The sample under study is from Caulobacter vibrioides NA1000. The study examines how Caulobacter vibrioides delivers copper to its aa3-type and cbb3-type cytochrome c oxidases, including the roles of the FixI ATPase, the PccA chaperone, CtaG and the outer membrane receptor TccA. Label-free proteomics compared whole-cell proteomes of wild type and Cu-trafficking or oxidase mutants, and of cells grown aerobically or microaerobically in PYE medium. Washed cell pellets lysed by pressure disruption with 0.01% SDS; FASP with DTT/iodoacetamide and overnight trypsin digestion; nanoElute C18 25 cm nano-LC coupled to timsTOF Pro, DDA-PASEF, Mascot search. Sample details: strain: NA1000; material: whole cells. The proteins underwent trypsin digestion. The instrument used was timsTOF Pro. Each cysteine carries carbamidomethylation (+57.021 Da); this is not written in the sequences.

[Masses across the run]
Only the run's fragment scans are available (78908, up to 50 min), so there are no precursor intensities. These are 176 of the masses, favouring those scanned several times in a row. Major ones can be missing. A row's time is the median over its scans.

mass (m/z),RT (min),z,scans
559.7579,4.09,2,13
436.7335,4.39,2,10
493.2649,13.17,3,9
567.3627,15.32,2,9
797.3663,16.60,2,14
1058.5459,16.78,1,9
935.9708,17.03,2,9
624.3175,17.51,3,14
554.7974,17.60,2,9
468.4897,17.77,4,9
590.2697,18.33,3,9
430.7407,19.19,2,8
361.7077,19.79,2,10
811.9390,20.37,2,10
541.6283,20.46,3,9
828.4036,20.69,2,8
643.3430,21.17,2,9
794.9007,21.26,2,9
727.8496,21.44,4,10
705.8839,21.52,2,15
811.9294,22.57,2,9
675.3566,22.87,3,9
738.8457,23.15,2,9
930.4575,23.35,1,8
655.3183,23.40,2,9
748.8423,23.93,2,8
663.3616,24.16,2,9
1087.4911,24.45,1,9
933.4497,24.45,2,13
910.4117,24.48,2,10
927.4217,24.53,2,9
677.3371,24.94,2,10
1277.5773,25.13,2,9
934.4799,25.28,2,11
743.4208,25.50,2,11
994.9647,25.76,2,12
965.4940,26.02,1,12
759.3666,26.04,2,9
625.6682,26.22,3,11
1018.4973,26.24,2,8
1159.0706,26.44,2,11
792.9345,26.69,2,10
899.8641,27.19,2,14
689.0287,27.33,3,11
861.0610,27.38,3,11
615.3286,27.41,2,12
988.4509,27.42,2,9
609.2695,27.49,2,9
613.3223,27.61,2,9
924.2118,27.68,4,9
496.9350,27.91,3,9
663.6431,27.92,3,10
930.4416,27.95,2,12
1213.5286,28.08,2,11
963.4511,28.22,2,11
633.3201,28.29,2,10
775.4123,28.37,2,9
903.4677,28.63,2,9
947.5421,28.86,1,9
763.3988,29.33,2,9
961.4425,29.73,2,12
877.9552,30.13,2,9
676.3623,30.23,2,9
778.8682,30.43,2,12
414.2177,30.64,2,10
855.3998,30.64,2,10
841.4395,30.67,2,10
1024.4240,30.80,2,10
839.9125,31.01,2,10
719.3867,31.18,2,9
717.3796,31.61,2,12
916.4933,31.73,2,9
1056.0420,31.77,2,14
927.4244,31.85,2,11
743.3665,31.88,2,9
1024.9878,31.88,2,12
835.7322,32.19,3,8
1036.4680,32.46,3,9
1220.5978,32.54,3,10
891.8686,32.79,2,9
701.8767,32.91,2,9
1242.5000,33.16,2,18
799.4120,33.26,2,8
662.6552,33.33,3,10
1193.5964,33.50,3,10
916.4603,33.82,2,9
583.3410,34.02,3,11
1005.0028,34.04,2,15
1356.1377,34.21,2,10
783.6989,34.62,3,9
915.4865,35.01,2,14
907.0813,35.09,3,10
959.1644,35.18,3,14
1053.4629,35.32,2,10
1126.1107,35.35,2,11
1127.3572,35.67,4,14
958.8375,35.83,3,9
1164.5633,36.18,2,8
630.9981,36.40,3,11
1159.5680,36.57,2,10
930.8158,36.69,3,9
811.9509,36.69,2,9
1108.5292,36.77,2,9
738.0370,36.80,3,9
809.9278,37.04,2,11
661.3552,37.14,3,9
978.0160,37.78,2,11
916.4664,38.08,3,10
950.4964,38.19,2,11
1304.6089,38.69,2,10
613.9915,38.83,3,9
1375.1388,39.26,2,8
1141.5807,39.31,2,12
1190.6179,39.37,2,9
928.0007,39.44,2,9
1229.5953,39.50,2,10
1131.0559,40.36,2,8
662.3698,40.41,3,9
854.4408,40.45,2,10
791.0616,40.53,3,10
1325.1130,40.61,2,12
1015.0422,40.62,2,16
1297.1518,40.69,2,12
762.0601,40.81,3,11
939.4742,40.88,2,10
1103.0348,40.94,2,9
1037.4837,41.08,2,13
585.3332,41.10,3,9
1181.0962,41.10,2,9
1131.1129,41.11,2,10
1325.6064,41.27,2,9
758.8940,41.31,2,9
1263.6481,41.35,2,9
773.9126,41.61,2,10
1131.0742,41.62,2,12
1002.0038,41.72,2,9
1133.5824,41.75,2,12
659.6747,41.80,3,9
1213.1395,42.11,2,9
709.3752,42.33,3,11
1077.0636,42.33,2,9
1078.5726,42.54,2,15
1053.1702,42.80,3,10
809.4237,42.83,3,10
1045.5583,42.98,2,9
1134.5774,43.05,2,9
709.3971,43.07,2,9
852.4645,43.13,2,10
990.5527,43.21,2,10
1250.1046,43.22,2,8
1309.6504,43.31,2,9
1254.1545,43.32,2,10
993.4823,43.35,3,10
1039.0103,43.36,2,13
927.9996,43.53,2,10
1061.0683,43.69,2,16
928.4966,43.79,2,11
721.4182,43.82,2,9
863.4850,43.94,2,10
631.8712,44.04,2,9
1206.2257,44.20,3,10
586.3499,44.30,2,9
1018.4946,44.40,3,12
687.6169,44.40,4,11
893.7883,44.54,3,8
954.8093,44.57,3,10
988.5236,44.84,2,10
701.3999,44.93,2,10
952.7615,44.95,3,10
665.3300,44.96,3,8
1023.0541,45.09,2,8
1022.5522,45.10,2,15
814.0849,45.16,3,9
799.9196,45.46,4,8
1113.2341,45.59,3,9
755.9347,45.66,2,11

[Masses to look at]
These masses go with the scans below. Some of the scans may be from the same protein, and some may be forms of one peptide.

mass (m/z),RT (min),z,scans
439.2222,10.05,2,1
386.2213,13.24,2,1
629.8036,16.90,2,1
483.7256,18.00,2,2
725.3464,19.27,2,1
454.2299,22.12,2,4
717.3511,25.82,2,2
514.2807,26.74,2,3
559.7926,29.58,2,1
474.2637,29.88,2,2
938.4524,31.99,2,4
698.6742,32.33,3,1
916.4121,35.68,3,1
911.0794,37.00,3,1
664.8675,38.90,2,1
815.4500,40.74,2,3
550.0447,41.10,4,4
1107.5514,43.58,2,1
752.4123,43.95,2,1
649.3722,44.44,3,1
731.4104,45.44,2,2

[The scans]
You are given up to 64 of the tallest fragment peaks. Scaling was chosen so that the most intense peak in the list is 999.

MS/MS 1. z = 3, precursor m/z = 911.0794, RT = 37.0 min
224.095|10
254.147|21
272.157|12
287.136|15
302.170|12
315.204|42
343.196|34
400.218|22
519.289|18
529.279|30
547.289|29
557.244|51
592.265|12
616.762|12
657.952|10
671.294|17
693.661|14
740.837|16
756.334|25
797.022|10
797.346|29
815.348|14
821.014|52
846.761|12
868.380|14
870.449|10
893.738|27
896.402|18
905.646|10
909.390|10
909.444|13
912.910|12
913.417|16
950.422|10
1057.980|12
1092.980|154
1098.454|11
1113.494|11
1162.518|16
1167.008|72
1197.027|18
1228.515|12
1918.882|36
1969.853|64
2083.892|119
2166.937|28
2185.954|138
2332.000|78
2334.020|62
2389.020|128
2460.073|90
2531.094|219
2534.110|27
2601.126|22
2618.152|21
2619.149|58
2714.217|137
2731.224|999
Sequence: LSAAGFTNFTQDHLDYHGSMEAYR (high)
Annotated peaks:
b(3)-H2O	254.147
b(3)	272.157
internal SAAG	287.136
a(4)	315.204
b(4)	343.196
b(5)	400.218
b(6)-H2O	529.279
b(6)	547.289
y(9)^2	557.244
y(11)^2	671.294
y(6)	756.334
y(13)^2	797.346
b(9)	909.444
y(8)	950.422
y(18)^2	1092.980
y(9)	1113.494
y(10)	1228.515
b(17)	1918.882
y(16)	1969.853
y(17)	2083.892
y(18)-H2O	2166.937
y(19)	2332.000
y(20)	2389.020
y(21)	2460.073
y(22)	2531.094
y(23)-NH3	2601.126
y(23)	2618.152
y(23) 13C	2619.149
parent	2731.224

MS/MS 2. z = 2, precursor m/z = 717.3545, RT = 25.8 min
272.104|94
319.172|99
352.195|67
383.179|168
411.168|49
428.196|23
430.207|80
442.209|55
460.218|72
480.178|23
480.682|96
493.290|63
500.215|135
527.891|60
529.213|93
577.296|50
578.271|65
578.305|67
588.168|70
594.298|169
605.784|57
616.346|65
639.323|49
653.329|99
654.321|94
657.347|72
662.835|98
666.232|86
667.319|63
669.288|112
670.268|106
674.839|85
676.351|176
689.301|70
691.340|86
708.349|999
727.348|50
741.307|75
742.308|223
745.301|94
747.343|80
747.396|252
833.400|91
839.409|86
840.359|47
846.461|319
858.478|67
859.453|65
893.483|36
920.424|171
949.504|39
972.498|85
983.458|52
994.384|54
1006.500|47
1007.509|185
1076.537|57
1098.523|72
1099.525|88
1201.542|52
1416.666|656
Sequence: QPAMCVAVTGTNGK (fairly high)
Annotated peaks:
b(4)-NH3	411.168
b(4)	428.196
y(6)	577.296
y(13)^2	653.329
b(6)-H2O	669.288
b(6)-NH3	670.268
y(7)	676.351
parent-H2O^2	708.349
b(7)-NH3	741.307
y(8)	747.396
b(8)-NH3	840.359
y(9)	846.461
y(10)	1006.500
b(11)-H2O	1098.523
b(11)-H2O 13C	1099.525

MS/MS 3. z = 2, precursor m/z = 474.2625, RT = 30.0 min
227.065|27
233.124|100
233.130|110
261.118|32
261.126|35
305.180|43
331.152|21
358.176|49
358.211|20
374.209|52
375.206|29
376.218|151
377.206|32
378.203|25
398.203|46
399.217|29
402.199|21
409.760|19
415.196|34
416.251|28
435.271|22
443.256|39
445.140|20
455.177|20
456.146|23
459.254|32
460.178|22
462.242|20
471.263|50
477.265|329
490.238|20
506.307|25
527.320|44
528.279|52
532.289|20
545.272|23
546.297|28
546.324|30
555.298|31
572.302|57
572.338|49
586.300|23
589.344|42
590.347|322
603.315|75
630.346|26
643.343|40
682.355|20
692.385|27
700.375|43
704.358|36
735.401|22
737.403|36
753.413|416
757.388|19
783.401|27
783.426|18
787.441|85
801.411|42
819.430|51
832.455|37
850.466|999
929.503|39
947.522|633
Sequence: PPYITAGTK (high)
Annotated peaks:
y(3)	305.180
b(3)	358.176
y(4)-H2O	358.211
internal PYI	374.209
y(4)	376.218
y(7)^2	377.206
internal YIT	378.203
y(5)-H2O	459.254
b(4)	471.263
y(5)	477.265
b(5)	572.302
y(6)-H2O	572.338
y(6)	590.347
internal PYITAG	603.315
b(6)	643.343
b(7)-H2O	682.355
b(7)	700.375
y(7)-H2O	735.401
y(7)	753.413
b(8)-H2O	783.401
b(8)	801.411
y(8)-H2O	832.455
y(8)	850.466
parent	947.522

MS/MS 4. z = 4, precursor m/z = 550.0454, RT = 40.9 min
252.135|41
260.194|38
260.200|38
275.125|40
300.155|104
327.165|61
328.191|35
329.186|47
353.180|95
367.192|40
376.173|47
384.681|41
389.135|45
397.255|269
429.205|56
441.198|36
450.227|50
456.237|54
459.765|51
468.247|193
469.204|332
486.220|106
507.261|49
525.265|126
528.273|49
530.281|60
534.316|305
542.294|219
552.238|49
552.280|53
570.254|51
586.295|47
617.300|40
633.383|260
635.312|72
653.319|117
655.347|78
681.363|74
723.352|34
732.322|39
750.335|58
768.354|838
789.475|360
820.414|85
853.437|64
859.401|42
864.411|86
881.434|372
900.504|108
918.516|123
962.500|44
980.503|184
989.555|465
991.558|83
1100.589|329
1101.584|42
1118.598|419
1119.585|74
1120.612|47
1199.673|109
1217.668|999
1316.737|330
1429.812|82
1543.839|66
Sequence: TPTPAGQDLVVEAEGVVHHLK (fairly high)
Annotated peaks:
y(2)	260.194
internal HH	275.125
b(3)	300.155
internal TPAG	327.165
y(3)	397.255
y(8)^2	459.765
b(5)	468.247
internal PAGQD	469.204
b(6)-H2O	507.261
b(6)	525.265
y(4)	534.316
internal PTPAGQ	552.280
y(5)	633.383
b(7)-H2O	635.312
b(7)	653.319
b(8)-H2O	750.335
b(8)	768.354
y(7)	789.475
a(9)	853.437
b(9)-NH3	864.411
b(9)	881.434
y(8)-H2O	900.504
y(8)	918.516
b(10)-H2O	962.500
b(10)	980.503
y(9)	989.555
y(10)-H2O	1100.589
y(10)-NH3	1101.584
y(10)	1118.598
y(11)	1217.668
y(12)	1316.737
y(13)	1429.812

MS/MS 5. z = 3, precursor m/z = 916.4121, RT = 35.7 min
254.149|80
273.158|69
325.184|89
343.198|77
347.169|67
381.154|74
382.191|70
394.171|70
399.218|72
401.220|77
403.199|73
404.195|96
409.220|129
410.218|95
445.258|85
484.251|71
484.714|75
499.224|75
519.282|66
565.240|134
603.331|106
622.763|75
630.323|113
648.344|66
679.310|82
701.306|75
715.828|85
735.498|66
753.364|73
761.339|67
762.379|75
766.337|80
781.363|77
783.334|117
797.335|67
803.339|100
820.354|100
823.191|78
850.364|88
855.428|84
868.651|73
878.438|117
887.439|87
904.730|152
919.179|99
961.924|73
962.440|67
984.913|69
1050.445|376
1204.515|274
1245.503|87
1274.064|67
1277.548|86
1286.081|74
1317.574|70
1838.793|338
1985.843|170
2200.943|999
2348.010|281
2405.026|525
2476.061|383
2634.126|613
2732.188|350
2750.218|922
Against scan 1, this peptide measures about 16.00 Da heavier. Shared peaks include that scan's b(4). Shifted by that mass, divided by the ion's charge: that scan's y(9)^2 to 565.240, y(16) to 1985.843, y(19) to 2348.010, y(20) to 2405.026, y(21) to 2476.061.
Sequence: LSAAGFTNFTQDHLDYHGSM[Oxidation]EAYR (high)
Annotated peaks:
b(3)-H2O	254.149
b(4)-H2O	325.184
b(4)	343.198
internal AAGF	347.169
internal QDH	381.154
y(3)	409.220
y(9)^2	565.240
y(10)^2	622.763
b(7)-H2O	630.323
b(7)	648.344
b(8)	762.379
y(16)-NH3^2	984.913
y(17)^2	1050.445
y(22)^2	1274.064
y(23)^2	1317.574
y(15)	1838.793
y(16)	1985.843
y(18)	2200.943
y(19)	2348.010
y(20)	2405.026
y(21)	2476.061
y(23)	2634.126

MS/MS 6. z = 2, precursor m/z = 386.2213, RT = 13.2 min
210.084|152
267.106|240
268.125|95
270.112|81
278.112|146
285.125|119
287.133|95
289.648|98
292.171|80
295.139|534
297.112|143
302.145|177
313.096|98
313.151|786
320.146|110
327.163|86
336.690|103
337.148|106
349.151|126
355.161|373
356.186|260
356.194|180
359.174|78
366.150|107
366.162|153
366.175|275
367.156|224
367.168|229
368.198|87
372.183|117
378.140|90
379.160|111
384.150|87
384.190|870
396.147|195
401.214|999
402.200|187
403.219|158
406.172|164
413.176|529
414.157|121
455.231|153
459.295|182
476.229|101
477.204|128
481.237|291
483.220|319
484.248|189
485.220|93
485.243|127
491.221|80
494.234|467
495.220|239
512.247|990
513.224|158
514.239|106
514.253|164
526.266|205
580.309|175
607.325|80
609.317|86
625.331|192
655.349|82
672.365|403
Sequence: no peptide assigned

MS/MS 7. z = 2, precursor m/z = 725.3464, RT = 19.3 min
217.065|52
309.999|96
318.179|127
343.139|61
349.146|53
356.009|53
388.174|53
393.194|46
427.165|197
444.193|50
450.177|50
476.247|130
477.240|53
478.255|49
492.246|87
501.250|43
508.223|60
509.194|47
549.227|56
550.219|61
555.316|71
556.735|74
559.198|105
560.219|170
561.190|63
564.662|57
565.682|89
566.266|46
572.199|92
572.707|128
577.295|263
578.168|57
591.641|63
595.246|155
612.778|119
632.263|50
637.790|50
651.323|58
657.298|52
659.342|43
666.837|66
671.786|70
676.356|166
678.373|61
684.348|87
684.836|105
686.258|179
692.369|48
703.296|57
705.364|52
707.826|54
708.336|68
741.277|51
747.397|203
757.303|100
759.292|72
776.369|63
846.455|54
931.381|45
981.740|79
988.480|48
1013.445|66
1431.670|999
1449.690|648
Against scan 2, this peptide measures about 15.98 Da heavier. The peaks in common include that scan's y(6), y(7), y(8) and y(9).
Sequence: QPAM[Oxidation]CVAVTGTNGK (high)
Annotated peaks:
y(3)	318.179
b(4)-NH3	427.165
b(4)	444.193
y(5)	476.247
y(6)	577.295
y(12)^2	612.778
y(7)-NH3	659.342
y(7)	676.356
b(6)-NH3	686.258
b(6)	703.296
y(8)	747.397
b(7)-NH3	757.303
y(9)	846.455
y(10)-H2O	988.480
b(10)-H2O	1013.445
parent	1449.690

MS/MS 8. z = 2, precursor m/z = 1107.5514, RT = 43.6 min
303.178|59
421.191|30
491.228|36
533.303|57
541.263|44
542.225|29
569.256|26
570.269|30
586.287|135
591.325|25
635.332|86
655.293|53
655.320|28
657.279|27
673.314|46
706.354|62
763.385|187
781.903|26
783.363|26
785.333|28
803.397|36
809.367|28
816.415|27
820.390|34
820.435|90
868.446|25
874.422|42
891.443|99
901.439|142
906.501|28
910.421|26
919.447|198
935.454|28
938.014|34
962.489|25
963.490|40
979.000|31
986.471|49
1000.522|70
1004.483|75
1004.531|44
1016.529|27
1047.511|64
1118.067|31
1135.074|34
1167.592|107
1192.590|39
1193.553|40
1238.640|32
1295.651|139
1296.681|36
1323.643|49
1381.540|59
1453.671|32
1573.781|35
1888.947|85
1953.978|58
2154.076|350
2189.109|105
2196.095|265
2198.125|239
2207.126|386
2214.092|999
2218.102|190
Sequence: ADLTNASFVGAYLQGANFAGAR (high)
Annotated peaks:
y(3)	303.178
b(6)-NH3	569.256
b(6)	586.287
y(6)	635.332
b(7)-H2O	655.293
b(7)	673.314
y(7)	706.354
y(8)	763.385
b(8)	820.390
y(9)-NH3	874.422
y(9)	891.443
b(9)-H2O	901.439
b(9)	919.447
y(10)	1004.531
b(11)	1047.511
y(11)	1167.592
b(12)-NH3	1193.553
y(12)	1238.640
y(13)	1295.651
b(13)	1323.643
parent	2214.092

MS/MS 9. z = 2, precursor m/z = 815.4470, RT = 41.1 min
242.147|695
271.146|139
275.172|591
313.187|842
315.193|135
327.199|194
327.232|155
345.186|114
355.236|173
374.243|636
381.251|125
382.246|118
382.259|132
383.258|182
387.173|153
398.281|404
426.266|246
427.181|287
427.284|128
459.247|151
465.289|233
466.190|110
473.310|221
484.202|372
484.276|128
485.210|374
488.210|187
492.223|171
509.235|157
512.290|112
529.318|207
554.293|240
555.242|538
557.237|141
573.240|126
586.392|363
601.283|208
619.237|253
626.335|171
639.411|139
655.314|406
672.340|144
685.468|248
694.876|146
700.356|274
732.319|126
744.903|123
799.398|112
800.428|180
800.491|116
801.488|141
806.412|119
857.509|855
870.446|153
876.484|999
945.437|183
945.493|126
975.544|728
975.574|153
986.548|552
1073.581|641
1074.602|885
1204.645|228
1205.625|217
Sequence: AAVALMSEGDVLVVAGK (high)
Annotated peaks:
b(3)	242.147
y(3)	275.172
b(4)	313.187
internal AVAL	355.236
y(4)	374.243
b(5)	426.266
y(5)	473.310
y(6)	586.392
b(7)-H2O	626.335
y(7)	685.468
y(14)^2	694.876
y(8)	800.491
y(9)	857.509
b(10)	945.437
y(10)	986.548
y(11)	1073.581
y(12)	1204.645

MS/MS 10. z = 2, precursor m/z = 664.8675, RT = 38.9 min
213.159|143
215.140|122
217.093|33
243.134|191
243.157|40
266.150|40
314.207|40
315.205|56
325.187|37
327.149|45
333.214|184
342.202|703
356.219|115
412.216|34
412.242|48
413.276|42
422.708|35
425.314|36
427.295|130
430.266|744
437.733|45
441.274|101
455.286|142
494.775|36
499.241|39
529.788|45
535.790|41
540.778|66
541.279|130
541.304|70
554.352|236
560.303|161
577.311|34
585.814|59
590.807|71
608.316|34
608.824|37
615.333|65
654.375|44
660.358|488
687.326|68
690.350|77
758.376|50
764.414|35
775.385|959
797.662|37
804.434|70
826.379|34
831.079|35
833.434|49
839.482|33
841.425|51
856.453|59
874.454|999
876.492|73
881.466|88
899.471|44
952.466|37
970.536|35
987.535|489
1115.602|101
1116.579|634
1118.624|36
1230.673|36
Sequence: VLEIVDTEPSVK (high)
Annotated peaks:
b(2)	213.159
internal LE-CO	215.140
internal LE	243.134
a(3)	314.207
y(3)-H2O	315.205
y(3)	333.214
b(3)	342.202
internal LEI	356.219
a(4)	427.295
y(4)	430.266
y(8)^2	437.733
b(4)	455.286
y(5)-H2O	541.304
b(5)	554.352
y(11)^2	615.333
y(6)	660.358
y(7)	775.385
y(8)-H2O	856.453
y(8)	874.454
b(8)-H2O	881.466
b(8)	899.471
y(9)	987.535
y(10)	1116.579

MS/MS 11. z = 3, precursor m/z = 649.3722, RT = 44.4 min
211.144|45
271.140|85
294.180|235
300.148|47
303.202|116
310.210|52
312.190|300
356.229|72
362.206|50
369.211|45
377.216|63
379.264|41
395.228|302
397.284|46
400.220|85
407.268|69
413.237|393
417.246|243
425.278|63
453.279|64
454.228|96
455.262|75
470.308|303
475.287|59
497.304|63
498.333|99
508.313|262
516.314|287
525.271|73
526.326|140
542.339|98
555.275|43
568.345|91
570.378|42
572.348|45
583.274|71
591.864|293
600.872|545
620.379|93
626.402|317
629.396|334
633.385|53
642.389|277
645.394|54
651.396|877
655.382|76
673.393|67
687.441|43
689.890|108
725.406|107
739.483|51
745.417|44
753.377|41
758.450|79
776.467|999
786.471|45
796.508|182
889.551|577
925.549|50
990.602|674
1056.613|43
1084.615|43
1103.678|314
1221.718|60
Sequence: GAAAILAPEGGLEGLGVPVVR (fairly high)
Annotated peaks:
b(4)	271.140
y(3)-NH3	356.229
y(4)-NH3	453.279
y(4)	470.308
b(6)	497.304
b(7)	568.345
y(6)	626.402
y(14)^2	689.890
y(15)^2	725.406
y(7)	739.483
y(8)	796.508
y(9)	925.549

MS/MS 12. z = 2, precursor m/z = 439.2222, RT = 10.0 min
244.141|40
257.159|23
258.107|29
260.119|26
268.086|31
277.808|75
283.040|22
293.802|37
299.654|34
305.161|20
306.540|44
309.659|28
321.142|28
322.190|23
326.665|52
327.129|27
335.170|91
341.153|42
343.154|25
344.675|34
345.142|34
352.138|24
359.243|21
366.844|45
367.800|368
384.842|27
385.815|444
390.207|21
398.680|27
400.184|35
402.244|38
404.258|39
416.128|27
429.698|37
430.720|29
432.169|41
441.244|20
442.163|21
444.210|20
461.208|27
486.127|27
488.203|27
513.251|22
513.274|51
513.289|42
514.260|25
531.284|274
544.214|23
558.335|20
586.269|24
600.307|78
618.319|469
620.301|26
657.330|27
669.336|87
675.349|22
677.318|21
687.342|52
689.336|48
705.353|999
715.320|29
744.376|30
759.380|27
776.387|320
Sequence: TASSEQVR (high)
Annotated peaks:
y(2)-NH3	257.159
internal EQ	258.107
y(5)^2	309.659
y(3)	402.244
internal SSEQ	432.169
internal SEQV	444.210
y(4)-H2O	513.274
y(4)-NH3	514.260
y(4)	531.284
y(5)-H2O	600.307
y(5)	618.319
y(6)-H2O	687.342
y(6)	705.353
y(7)	776.387

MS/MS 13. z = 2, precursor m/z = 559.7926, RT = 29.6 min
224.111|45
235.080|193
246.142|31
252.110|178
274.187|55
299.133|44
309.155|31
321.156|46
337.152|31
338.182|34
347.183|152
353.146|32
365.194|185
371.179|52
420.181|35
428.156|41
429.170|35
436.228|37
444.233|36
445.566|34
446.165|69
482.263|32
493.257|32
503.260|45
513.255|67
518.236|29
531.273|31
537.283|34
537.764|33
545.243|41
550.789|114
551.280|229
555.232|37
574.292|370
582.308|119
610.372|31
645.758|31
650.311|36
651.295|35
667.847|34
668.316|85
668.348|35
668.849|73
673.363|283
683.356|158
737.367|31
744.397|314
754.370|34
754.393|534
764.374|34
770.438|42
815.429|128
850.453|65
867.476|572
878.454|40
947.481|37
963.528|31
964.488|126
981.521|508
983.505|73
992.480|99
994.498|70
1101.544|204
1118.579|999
Sequence: HNLATMLYR (high)
Annotated peaks:
a(2)	224.111
b(2)-NH3	235.080
b(2)	252.110
y(2)-NH3	321.156
y(2)	338.182
b(3)-H2O	347.183
b(3)	365.194
b(4)	436.228
y(8)-H2O^2	482.263
b(5)	537.283
parent-H2O^2	550.789
parent-NH3^2	551.280
y(4)	582.308
b(6)-H2O	650.311
b(6)-NH3	651.295
b(6)	668.316
y(5)	683.356
y(6)-NH3	737.367
y(6)	754.393
b(7)-NH3	764.374
y(7)-NH3	850.453
y(7)	867.476
y(8)-NH3	964.488
y(8)	981.521
parent	1118.579

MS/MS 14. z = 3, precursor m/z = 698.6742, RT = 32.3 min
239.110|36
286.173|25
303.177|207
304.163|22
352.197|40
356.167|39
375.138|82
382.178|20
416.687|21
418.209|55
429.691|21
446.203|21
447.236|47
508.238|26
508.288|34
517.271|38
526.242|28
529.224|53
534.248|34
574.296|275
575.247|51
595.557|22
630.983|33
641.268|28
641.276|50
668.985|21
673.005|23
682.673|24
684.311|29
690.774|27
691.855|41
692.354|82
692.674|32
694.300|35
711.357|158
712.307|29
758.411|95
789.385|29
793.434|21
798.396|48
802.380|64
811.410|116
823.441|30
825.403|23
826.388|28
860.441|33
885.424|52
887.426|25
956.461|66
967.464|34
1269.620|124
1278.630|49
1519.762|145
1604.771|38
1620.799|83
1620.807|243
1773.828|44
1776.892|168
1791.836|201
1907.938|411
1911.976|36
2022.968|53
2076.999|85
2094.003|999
Sequence: ADMGVTHLALEASSHGVDQR (high)
Annotated peaks:
y(2)	303.177
internal THL	352.197
b(4)	375.138
y(3)	418.209
y(4)	517.271
y(10)-H2O^2	534.248
y(5)	574.296
b(6)	575.247
a(7)	684.311
y(13)^2	691.855
parent-H2O^3	692.674
b(7)-H2O	694.300
y(6)	711.357
b(7)	712.307
b(16)^2	789.385
y(7)	798.396
y(15)-NH3^2	802.380
b(8)	825.403
y(16)^2	860.441
y(8)	885.424
b(18)-H2O^2	887.426
y(9)	956.461
y(12)	1269.620
b(13)-H2O	1278.630
y(14)	1519.762
y(15)	1620.807
b(18)-H2O	1773.828
y(17)	1776.892
b(18)	1791.836
y(18)	1907.938
y(19)	2022.968
parent	2094.003

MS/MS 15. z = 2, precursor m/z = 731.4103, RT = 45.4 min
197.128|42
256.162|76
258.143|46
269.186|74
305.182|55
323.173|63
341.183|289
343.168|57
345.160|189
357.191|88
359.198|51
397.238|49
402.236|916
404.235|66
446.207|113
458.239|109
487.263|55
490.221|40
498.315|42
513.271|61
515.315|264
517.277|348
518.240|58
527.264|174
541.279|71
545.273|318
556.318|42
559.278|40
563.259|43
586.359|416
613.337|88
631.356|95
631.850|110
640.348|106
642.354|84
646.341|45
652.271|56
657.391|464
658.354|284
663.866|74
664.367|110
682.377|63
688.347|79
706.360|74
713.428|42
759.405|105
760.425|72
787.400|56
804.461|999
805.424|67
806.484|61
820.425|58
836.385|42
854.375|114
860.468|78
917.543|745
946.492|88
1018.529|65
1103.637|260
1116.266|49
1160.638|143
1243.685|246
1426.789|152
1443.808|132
Sequence: VTTGWLFAALPGTK (high)
Annotated peaks:
y(3)	305.182
b(4)-H2O	341.183
internal GWL	357.191
b(4)	359.198
y(4)	402.236
internal TTGW	446.207
internal TGWL	458.239
y(5)	515.315
a(5)	517.277
b(5)-H2O	527.264
b(5)	545.273
y(6)	586.359
y(12)^2	631.356
b(6)-H2O	640.348
y(7)	657.391
b(6)	658.354
b(7)-H2O	787.400
y(8)	804.461
b(7)	805.424
y(9)	917.543
y(10)	1103.637
y(11)	1160.638
y(12)-H2O	1243.685

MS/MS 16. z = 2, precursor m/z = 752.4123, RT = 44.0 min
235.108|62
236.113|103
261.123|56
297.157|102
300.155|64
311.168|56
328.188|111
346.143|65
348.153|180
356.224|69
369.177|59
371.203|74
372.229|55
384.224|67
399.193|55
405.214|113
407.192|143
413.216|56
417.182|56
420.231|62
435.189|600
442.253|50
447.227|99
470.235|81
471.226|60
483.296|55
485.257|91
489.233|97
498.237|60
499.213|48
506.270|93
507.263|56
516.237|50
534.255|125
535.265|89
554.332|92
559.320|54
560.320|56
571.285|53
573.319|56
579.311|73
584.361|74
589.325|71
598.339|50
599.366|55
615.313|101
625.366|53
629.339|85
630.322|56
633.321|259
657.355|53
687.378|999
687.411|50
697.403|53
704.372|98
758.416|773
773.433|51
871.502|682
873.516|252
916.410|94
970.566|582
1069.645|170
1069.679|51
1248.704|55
Sequence: SFAEVVLAGAAAAAGAK (fairly high)
Annotated peaks:
b(2)	235.108
internal AEV	300.155
internal EVV	328.188
internal FAE	348.153
a(4)	407.192
b(4)	435.189
internal FAEV	447.227
b(5)	534.255
y(7)	559.320
b(6)-H2O	615.313
b(6)	633.321
y(9)	687.378
y(10)	758.416
y(11)	871.502
y(12)	970.566
y(13)	1069.645

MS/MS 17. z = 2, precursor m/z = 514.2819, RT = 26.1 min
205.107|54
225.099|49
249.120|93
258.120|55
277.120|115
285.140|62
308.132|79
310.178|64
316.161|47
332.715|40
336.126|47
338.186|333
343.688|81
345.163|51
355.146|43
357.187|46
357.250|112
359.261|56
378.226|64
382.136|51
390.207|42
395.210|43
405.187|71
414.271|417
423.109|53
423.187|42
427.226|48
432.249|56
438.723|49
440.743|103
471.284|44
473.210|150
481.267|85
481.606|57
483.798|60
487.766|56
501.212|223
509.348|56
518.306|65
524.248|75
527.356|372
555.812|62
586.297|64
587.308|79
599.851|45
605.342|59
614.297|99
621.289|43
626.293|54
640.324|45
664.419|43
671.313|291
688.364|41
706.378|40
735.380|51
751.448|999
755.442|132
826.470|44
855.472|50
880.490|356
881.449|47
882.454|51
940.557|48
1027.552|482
Sequence: FESHLGPLK (high)
Annotated peaks:
internal SH	225.099
a(2)	249.120
b(2)	277.120
y(6)^2	332.715
y(3)	357.250
y(4)	414.271
y(8)^2	440.743
b(4)	501.212
y(5)	527.356
a(5)	586.297
b(5)	614.297
y(6)	664.419
b(6)	671.313
y(7)	751.448
y(8)	880.490
b(8)	881.449
b(8) 13C	882.454
parent	1027.552

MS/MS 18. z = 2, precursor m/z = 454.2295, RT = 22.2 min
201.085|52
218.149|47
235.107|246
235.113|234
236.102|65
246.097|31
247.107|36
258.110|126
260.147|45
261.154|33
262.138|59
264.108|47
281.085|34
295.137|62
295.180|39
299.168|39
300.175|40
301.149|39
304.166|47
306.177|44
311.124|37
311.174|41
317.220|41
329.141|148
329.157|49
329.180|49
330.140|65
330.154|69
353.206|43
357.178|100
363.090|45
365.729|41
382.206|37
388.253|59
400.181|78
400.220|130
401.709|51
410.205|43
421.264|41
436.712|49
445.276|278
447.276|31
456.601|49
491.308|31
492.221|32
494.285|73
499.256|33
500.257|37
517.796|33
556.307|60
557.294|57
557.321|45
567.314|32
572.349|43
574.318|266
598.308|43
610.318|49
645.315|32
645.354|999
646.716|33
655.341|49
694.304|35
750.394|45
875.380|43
Sequence: DFAEGAVAK (high)
Annotated peaks:
internal AE	201.085
y(2)	218.149
a(2)	235.107
internal AEG	258.110
internal GAVA	299.168
y(3)	317.220
internal AEGA	329.141
internal EGAV	357.178
y(4)	388.253
y(5)	445.276
y(6)-H2O	556.307
y(6)-NH3	557.294
y(6)	574.318
y(7)	645.354

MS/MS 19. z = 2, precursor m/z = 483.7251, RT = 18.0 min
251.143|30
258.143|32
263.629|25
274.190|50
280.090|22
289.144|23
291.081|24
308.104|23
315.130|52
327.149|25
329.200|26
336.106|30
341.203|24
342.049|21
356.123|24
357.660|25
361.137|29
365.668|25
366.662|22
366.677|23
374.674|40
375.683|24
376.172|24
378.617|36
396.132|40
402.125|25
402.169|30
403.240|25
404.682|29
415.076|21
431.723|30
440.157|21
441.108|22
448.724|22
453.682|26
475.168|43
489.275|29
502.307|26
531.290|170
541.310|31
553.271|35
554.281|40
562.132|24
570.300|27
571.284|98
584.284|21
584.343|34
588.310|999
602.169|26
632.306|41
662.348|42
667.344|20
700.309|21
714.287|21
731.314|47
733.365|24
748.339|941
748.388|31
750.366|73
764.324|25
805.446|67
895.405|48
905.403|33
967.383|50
Sequence: AFCGQEVR (high)
Annotated peaks:
y(2)	274.190
internal FC	308.104
internal GQE	315.130
b(3)-H2O	361.137
y(6)-H2O^2	365.668
y(6)^2	374.674
y(4)	531.290
y(5)-H2O	570.300
y(5)-NH3	571.284
y(5)	588.310
y(6)-NH3	731.314
y(6)	748.339
y(7)	895.405

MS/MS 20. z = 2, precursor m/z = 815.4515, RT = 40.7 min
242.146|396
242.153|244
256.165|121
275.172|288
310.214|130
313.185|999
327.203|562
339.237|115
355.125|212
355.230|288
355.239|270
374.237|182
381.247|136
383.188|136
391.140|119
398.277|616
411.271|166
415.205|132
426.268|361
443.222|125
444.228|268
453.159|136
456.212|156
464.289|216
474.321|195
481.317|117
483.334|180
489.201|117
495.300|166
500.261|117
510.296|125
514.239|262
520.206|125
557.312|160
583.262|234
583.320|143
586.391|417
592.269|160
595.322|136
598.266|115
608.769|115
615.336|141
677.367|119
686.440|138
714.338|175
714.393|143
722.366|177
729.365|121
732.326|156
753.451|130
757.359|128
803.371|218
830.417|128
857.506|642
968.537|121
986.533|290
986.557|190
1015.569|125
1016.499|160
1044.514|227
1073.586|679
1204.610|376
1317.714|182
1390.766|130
The same precursor as scan 9 and at about the same time. Shared peaks include that scan's b(4), b(5), y(3), y(4), y(6), y(9), y(10) and y(11).
Sequence: AAVALMSEGDVLVVAGK (high)
Annotated peaks:
b(3)	242.153
y(3)	275.172
b(4)	313.185
internal VVAG	327.203
y(4)	374.237
a(5)	398.277
b(5)	426.268
b(6)	557.312
y(6)	586.391
b(9)	830.417
y(9)	857.506
y(10)-H2O	968.537
y(10)	986.557
b(11)	1044.514
y(11)	1073.586
y(12)	1204.610
y(13)	1317.714

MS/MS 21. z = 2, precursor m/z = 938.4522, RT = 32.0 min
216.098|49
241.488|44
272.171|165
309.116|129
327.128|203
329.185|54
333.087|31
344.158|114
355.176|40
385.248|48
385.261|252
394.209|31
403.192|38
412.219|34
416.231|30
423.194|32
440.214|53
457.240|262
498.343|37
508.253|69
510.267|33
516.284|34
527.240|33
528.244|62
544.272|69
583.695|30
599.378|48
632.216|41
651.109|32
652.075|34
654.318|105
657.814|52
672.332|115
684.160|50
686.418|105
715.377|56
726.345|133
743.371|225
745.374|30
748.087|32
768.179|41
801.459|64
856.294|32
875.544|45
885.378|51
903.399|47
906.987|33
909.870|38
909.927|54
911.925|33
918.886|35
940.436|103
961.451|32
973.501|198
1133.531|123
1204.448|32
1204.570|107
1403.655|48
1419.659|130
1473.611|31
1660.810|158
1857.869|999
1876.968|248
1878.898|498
Sequence: QSQLSQACGDDSTLLPR (high)
Annotated peaks:
b(2)	216.098
y(2)	272.171
b(3)-NH3	327.128
internal SQL	329.185
internal CGD	333.087
b(3)	344.158
y(3)	385.261
b(4)-NH3	440.214
b(4)	457.240
y(4)	498.343
a(5)	516.284
b(5)-NH3	527.240
b(5)	544.272
y(5)	599.378
b(6)-H2O	654.318
y(12)-H2O^2	657.814
b(6)	672.332
y(6)	686.418
a(7)	715.377
b(7)-NH3	726.345
b(7)	743.371
y(7)	801.459
b(8)-H2O	885.378
b(8)	903.399
y(9)	973.501
y(10)	1133.531
y(11)	1204.570
y(13)	1419.659
b(14)-H2O	1473.611
y(15)	1660.810

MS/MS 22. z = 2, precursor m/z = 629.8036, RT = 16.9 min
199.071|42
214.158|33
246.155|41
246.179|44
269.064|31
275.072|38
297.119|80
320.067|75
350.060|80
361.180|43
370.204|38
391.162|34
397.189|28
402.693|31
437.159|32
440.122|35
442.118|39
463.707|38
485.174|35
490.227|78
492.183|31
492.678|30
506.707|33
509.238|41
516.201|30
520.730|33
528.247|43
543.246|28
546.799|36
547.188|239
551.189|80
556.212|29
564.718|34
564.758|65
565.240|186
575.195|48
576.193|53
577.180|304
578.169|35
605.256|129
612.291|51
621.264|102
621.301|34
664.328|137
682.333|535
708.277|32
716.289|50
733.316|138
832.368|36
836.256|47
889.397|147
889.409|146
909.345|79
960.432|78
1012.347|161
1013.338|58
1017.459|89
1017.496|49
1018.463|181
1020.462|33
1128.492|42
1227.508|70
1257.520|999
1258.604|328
Sequence: LQGAGVQDEDAR (high)
Annotated peaks:
a(2)	214.158
y(2)	246.155
y(3)	361.180
b(4)	370.204
y(4)	490.227
y(10)^2	509.238
y(11)-NH3^2	564.758
y(5)	605.256
parent-NH3^2	621.301
y(6)-NH3	716.289
y(6)	733.316
y(7)	832.368
y(8)	889.397
y(9)	960.432
y(10)	1017.459
y(11)-NH3	1128.492
parent	1258.604

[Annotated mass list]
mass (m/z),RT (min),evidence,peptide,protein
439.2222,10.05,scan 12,TASSEQVR,Tetratricopeptide repeat family protein (A0A0H3CBU7)
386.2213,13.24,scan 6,unlabelled,-
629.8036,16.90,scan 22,LQGAGVQDEDAR,narX
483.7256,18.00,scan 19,AFCGQEVR,truA
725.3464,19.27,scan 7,QPAM[Oxidation]CVAVTGTNGK,murE
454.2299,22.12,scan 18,DFAEGAVAK,murE
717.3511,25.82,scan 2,QPAMCVAVTGTNGK,murE
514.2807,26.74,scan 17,FESHLGPLK,Tetratricopeptide repeat family protein (A0A0H3CBU7)
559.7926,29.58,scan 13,HNLATMLYR,Tetratricopeptide repeat family protein (A0A0H3CBU7)
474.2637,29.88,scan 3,PPYITAGTK,efp
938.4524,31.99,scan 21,QSQLSQACGDDSTLLPR,Pentapeptide repeat protein (A0A0H3C9J2)
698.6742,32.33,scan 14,ADMGVTHLALEASSHGVDQR,murE
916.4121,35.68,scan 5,LSAAGFTNFTQDHLDYHGSM[Oxidation]EAYR,murE
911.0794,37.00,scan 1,LSAAGFTNFTQDHLDYHGSMEAYR,murE
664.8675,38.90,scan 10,VLEIVDTEPSVK,efp
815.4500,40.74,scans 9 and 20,AAVALMSEGDVLVVAGK,murE
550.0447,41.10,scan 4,TPTPAGQDLVVEAEGVVHHLK,murE
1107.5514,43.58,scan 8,ADLTNASFVGAYLQGANFAGAR,Pentapeptide repeat protein (A0A0H3C9J2)
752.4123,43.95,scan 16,SFAEVVLAGAAAAAGAK,narX
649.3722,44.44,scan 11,GAAAILAPEGGLEGLGVPVVR,murE
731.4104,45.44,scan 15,VTTGWLFAALPGTK,murE

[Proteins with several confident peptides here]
- Scans 1, 2, 4, 5, 7, 9, 11, 14, 15, 18 and 20: 8 peptides of UDP-N-acetylmuramoyl-L-alanyl-D-glutamate--2,6-diaminopimelate ligase (murE, Q9A595). These scans cover residues 29-42, 47-76, 95-108, 167-186, 193-216, 272-292 and 440-456 of its 486 residues.
- Scans 3 and 10: 2 peptides of Elongation factor P (efp, B8H1A0). These scans cover residues 131-142 and 164-172 of its 188 residues.
- Scans 8 and 21: 2 peptides of Pentapeptide repeat protein (CCNA_01967, A0A0H3C9J2). These scans cover residues 101-122 and 141-157 of its 165 residues.
- Scans 12, 13 and 17: 3 peptides of Tetratricopeptide repeat family protein (CCNA_03228, A0A0H3CBU7). These scans cover residues 217-225, 628-635 and 649-657 of its 673 residues.
- Scans 16 and 22: 2 peptides of histidine kinase (narX, A0A0H3CCY4). These scans cover residues 154-165 and 197-213 of its 327 residues.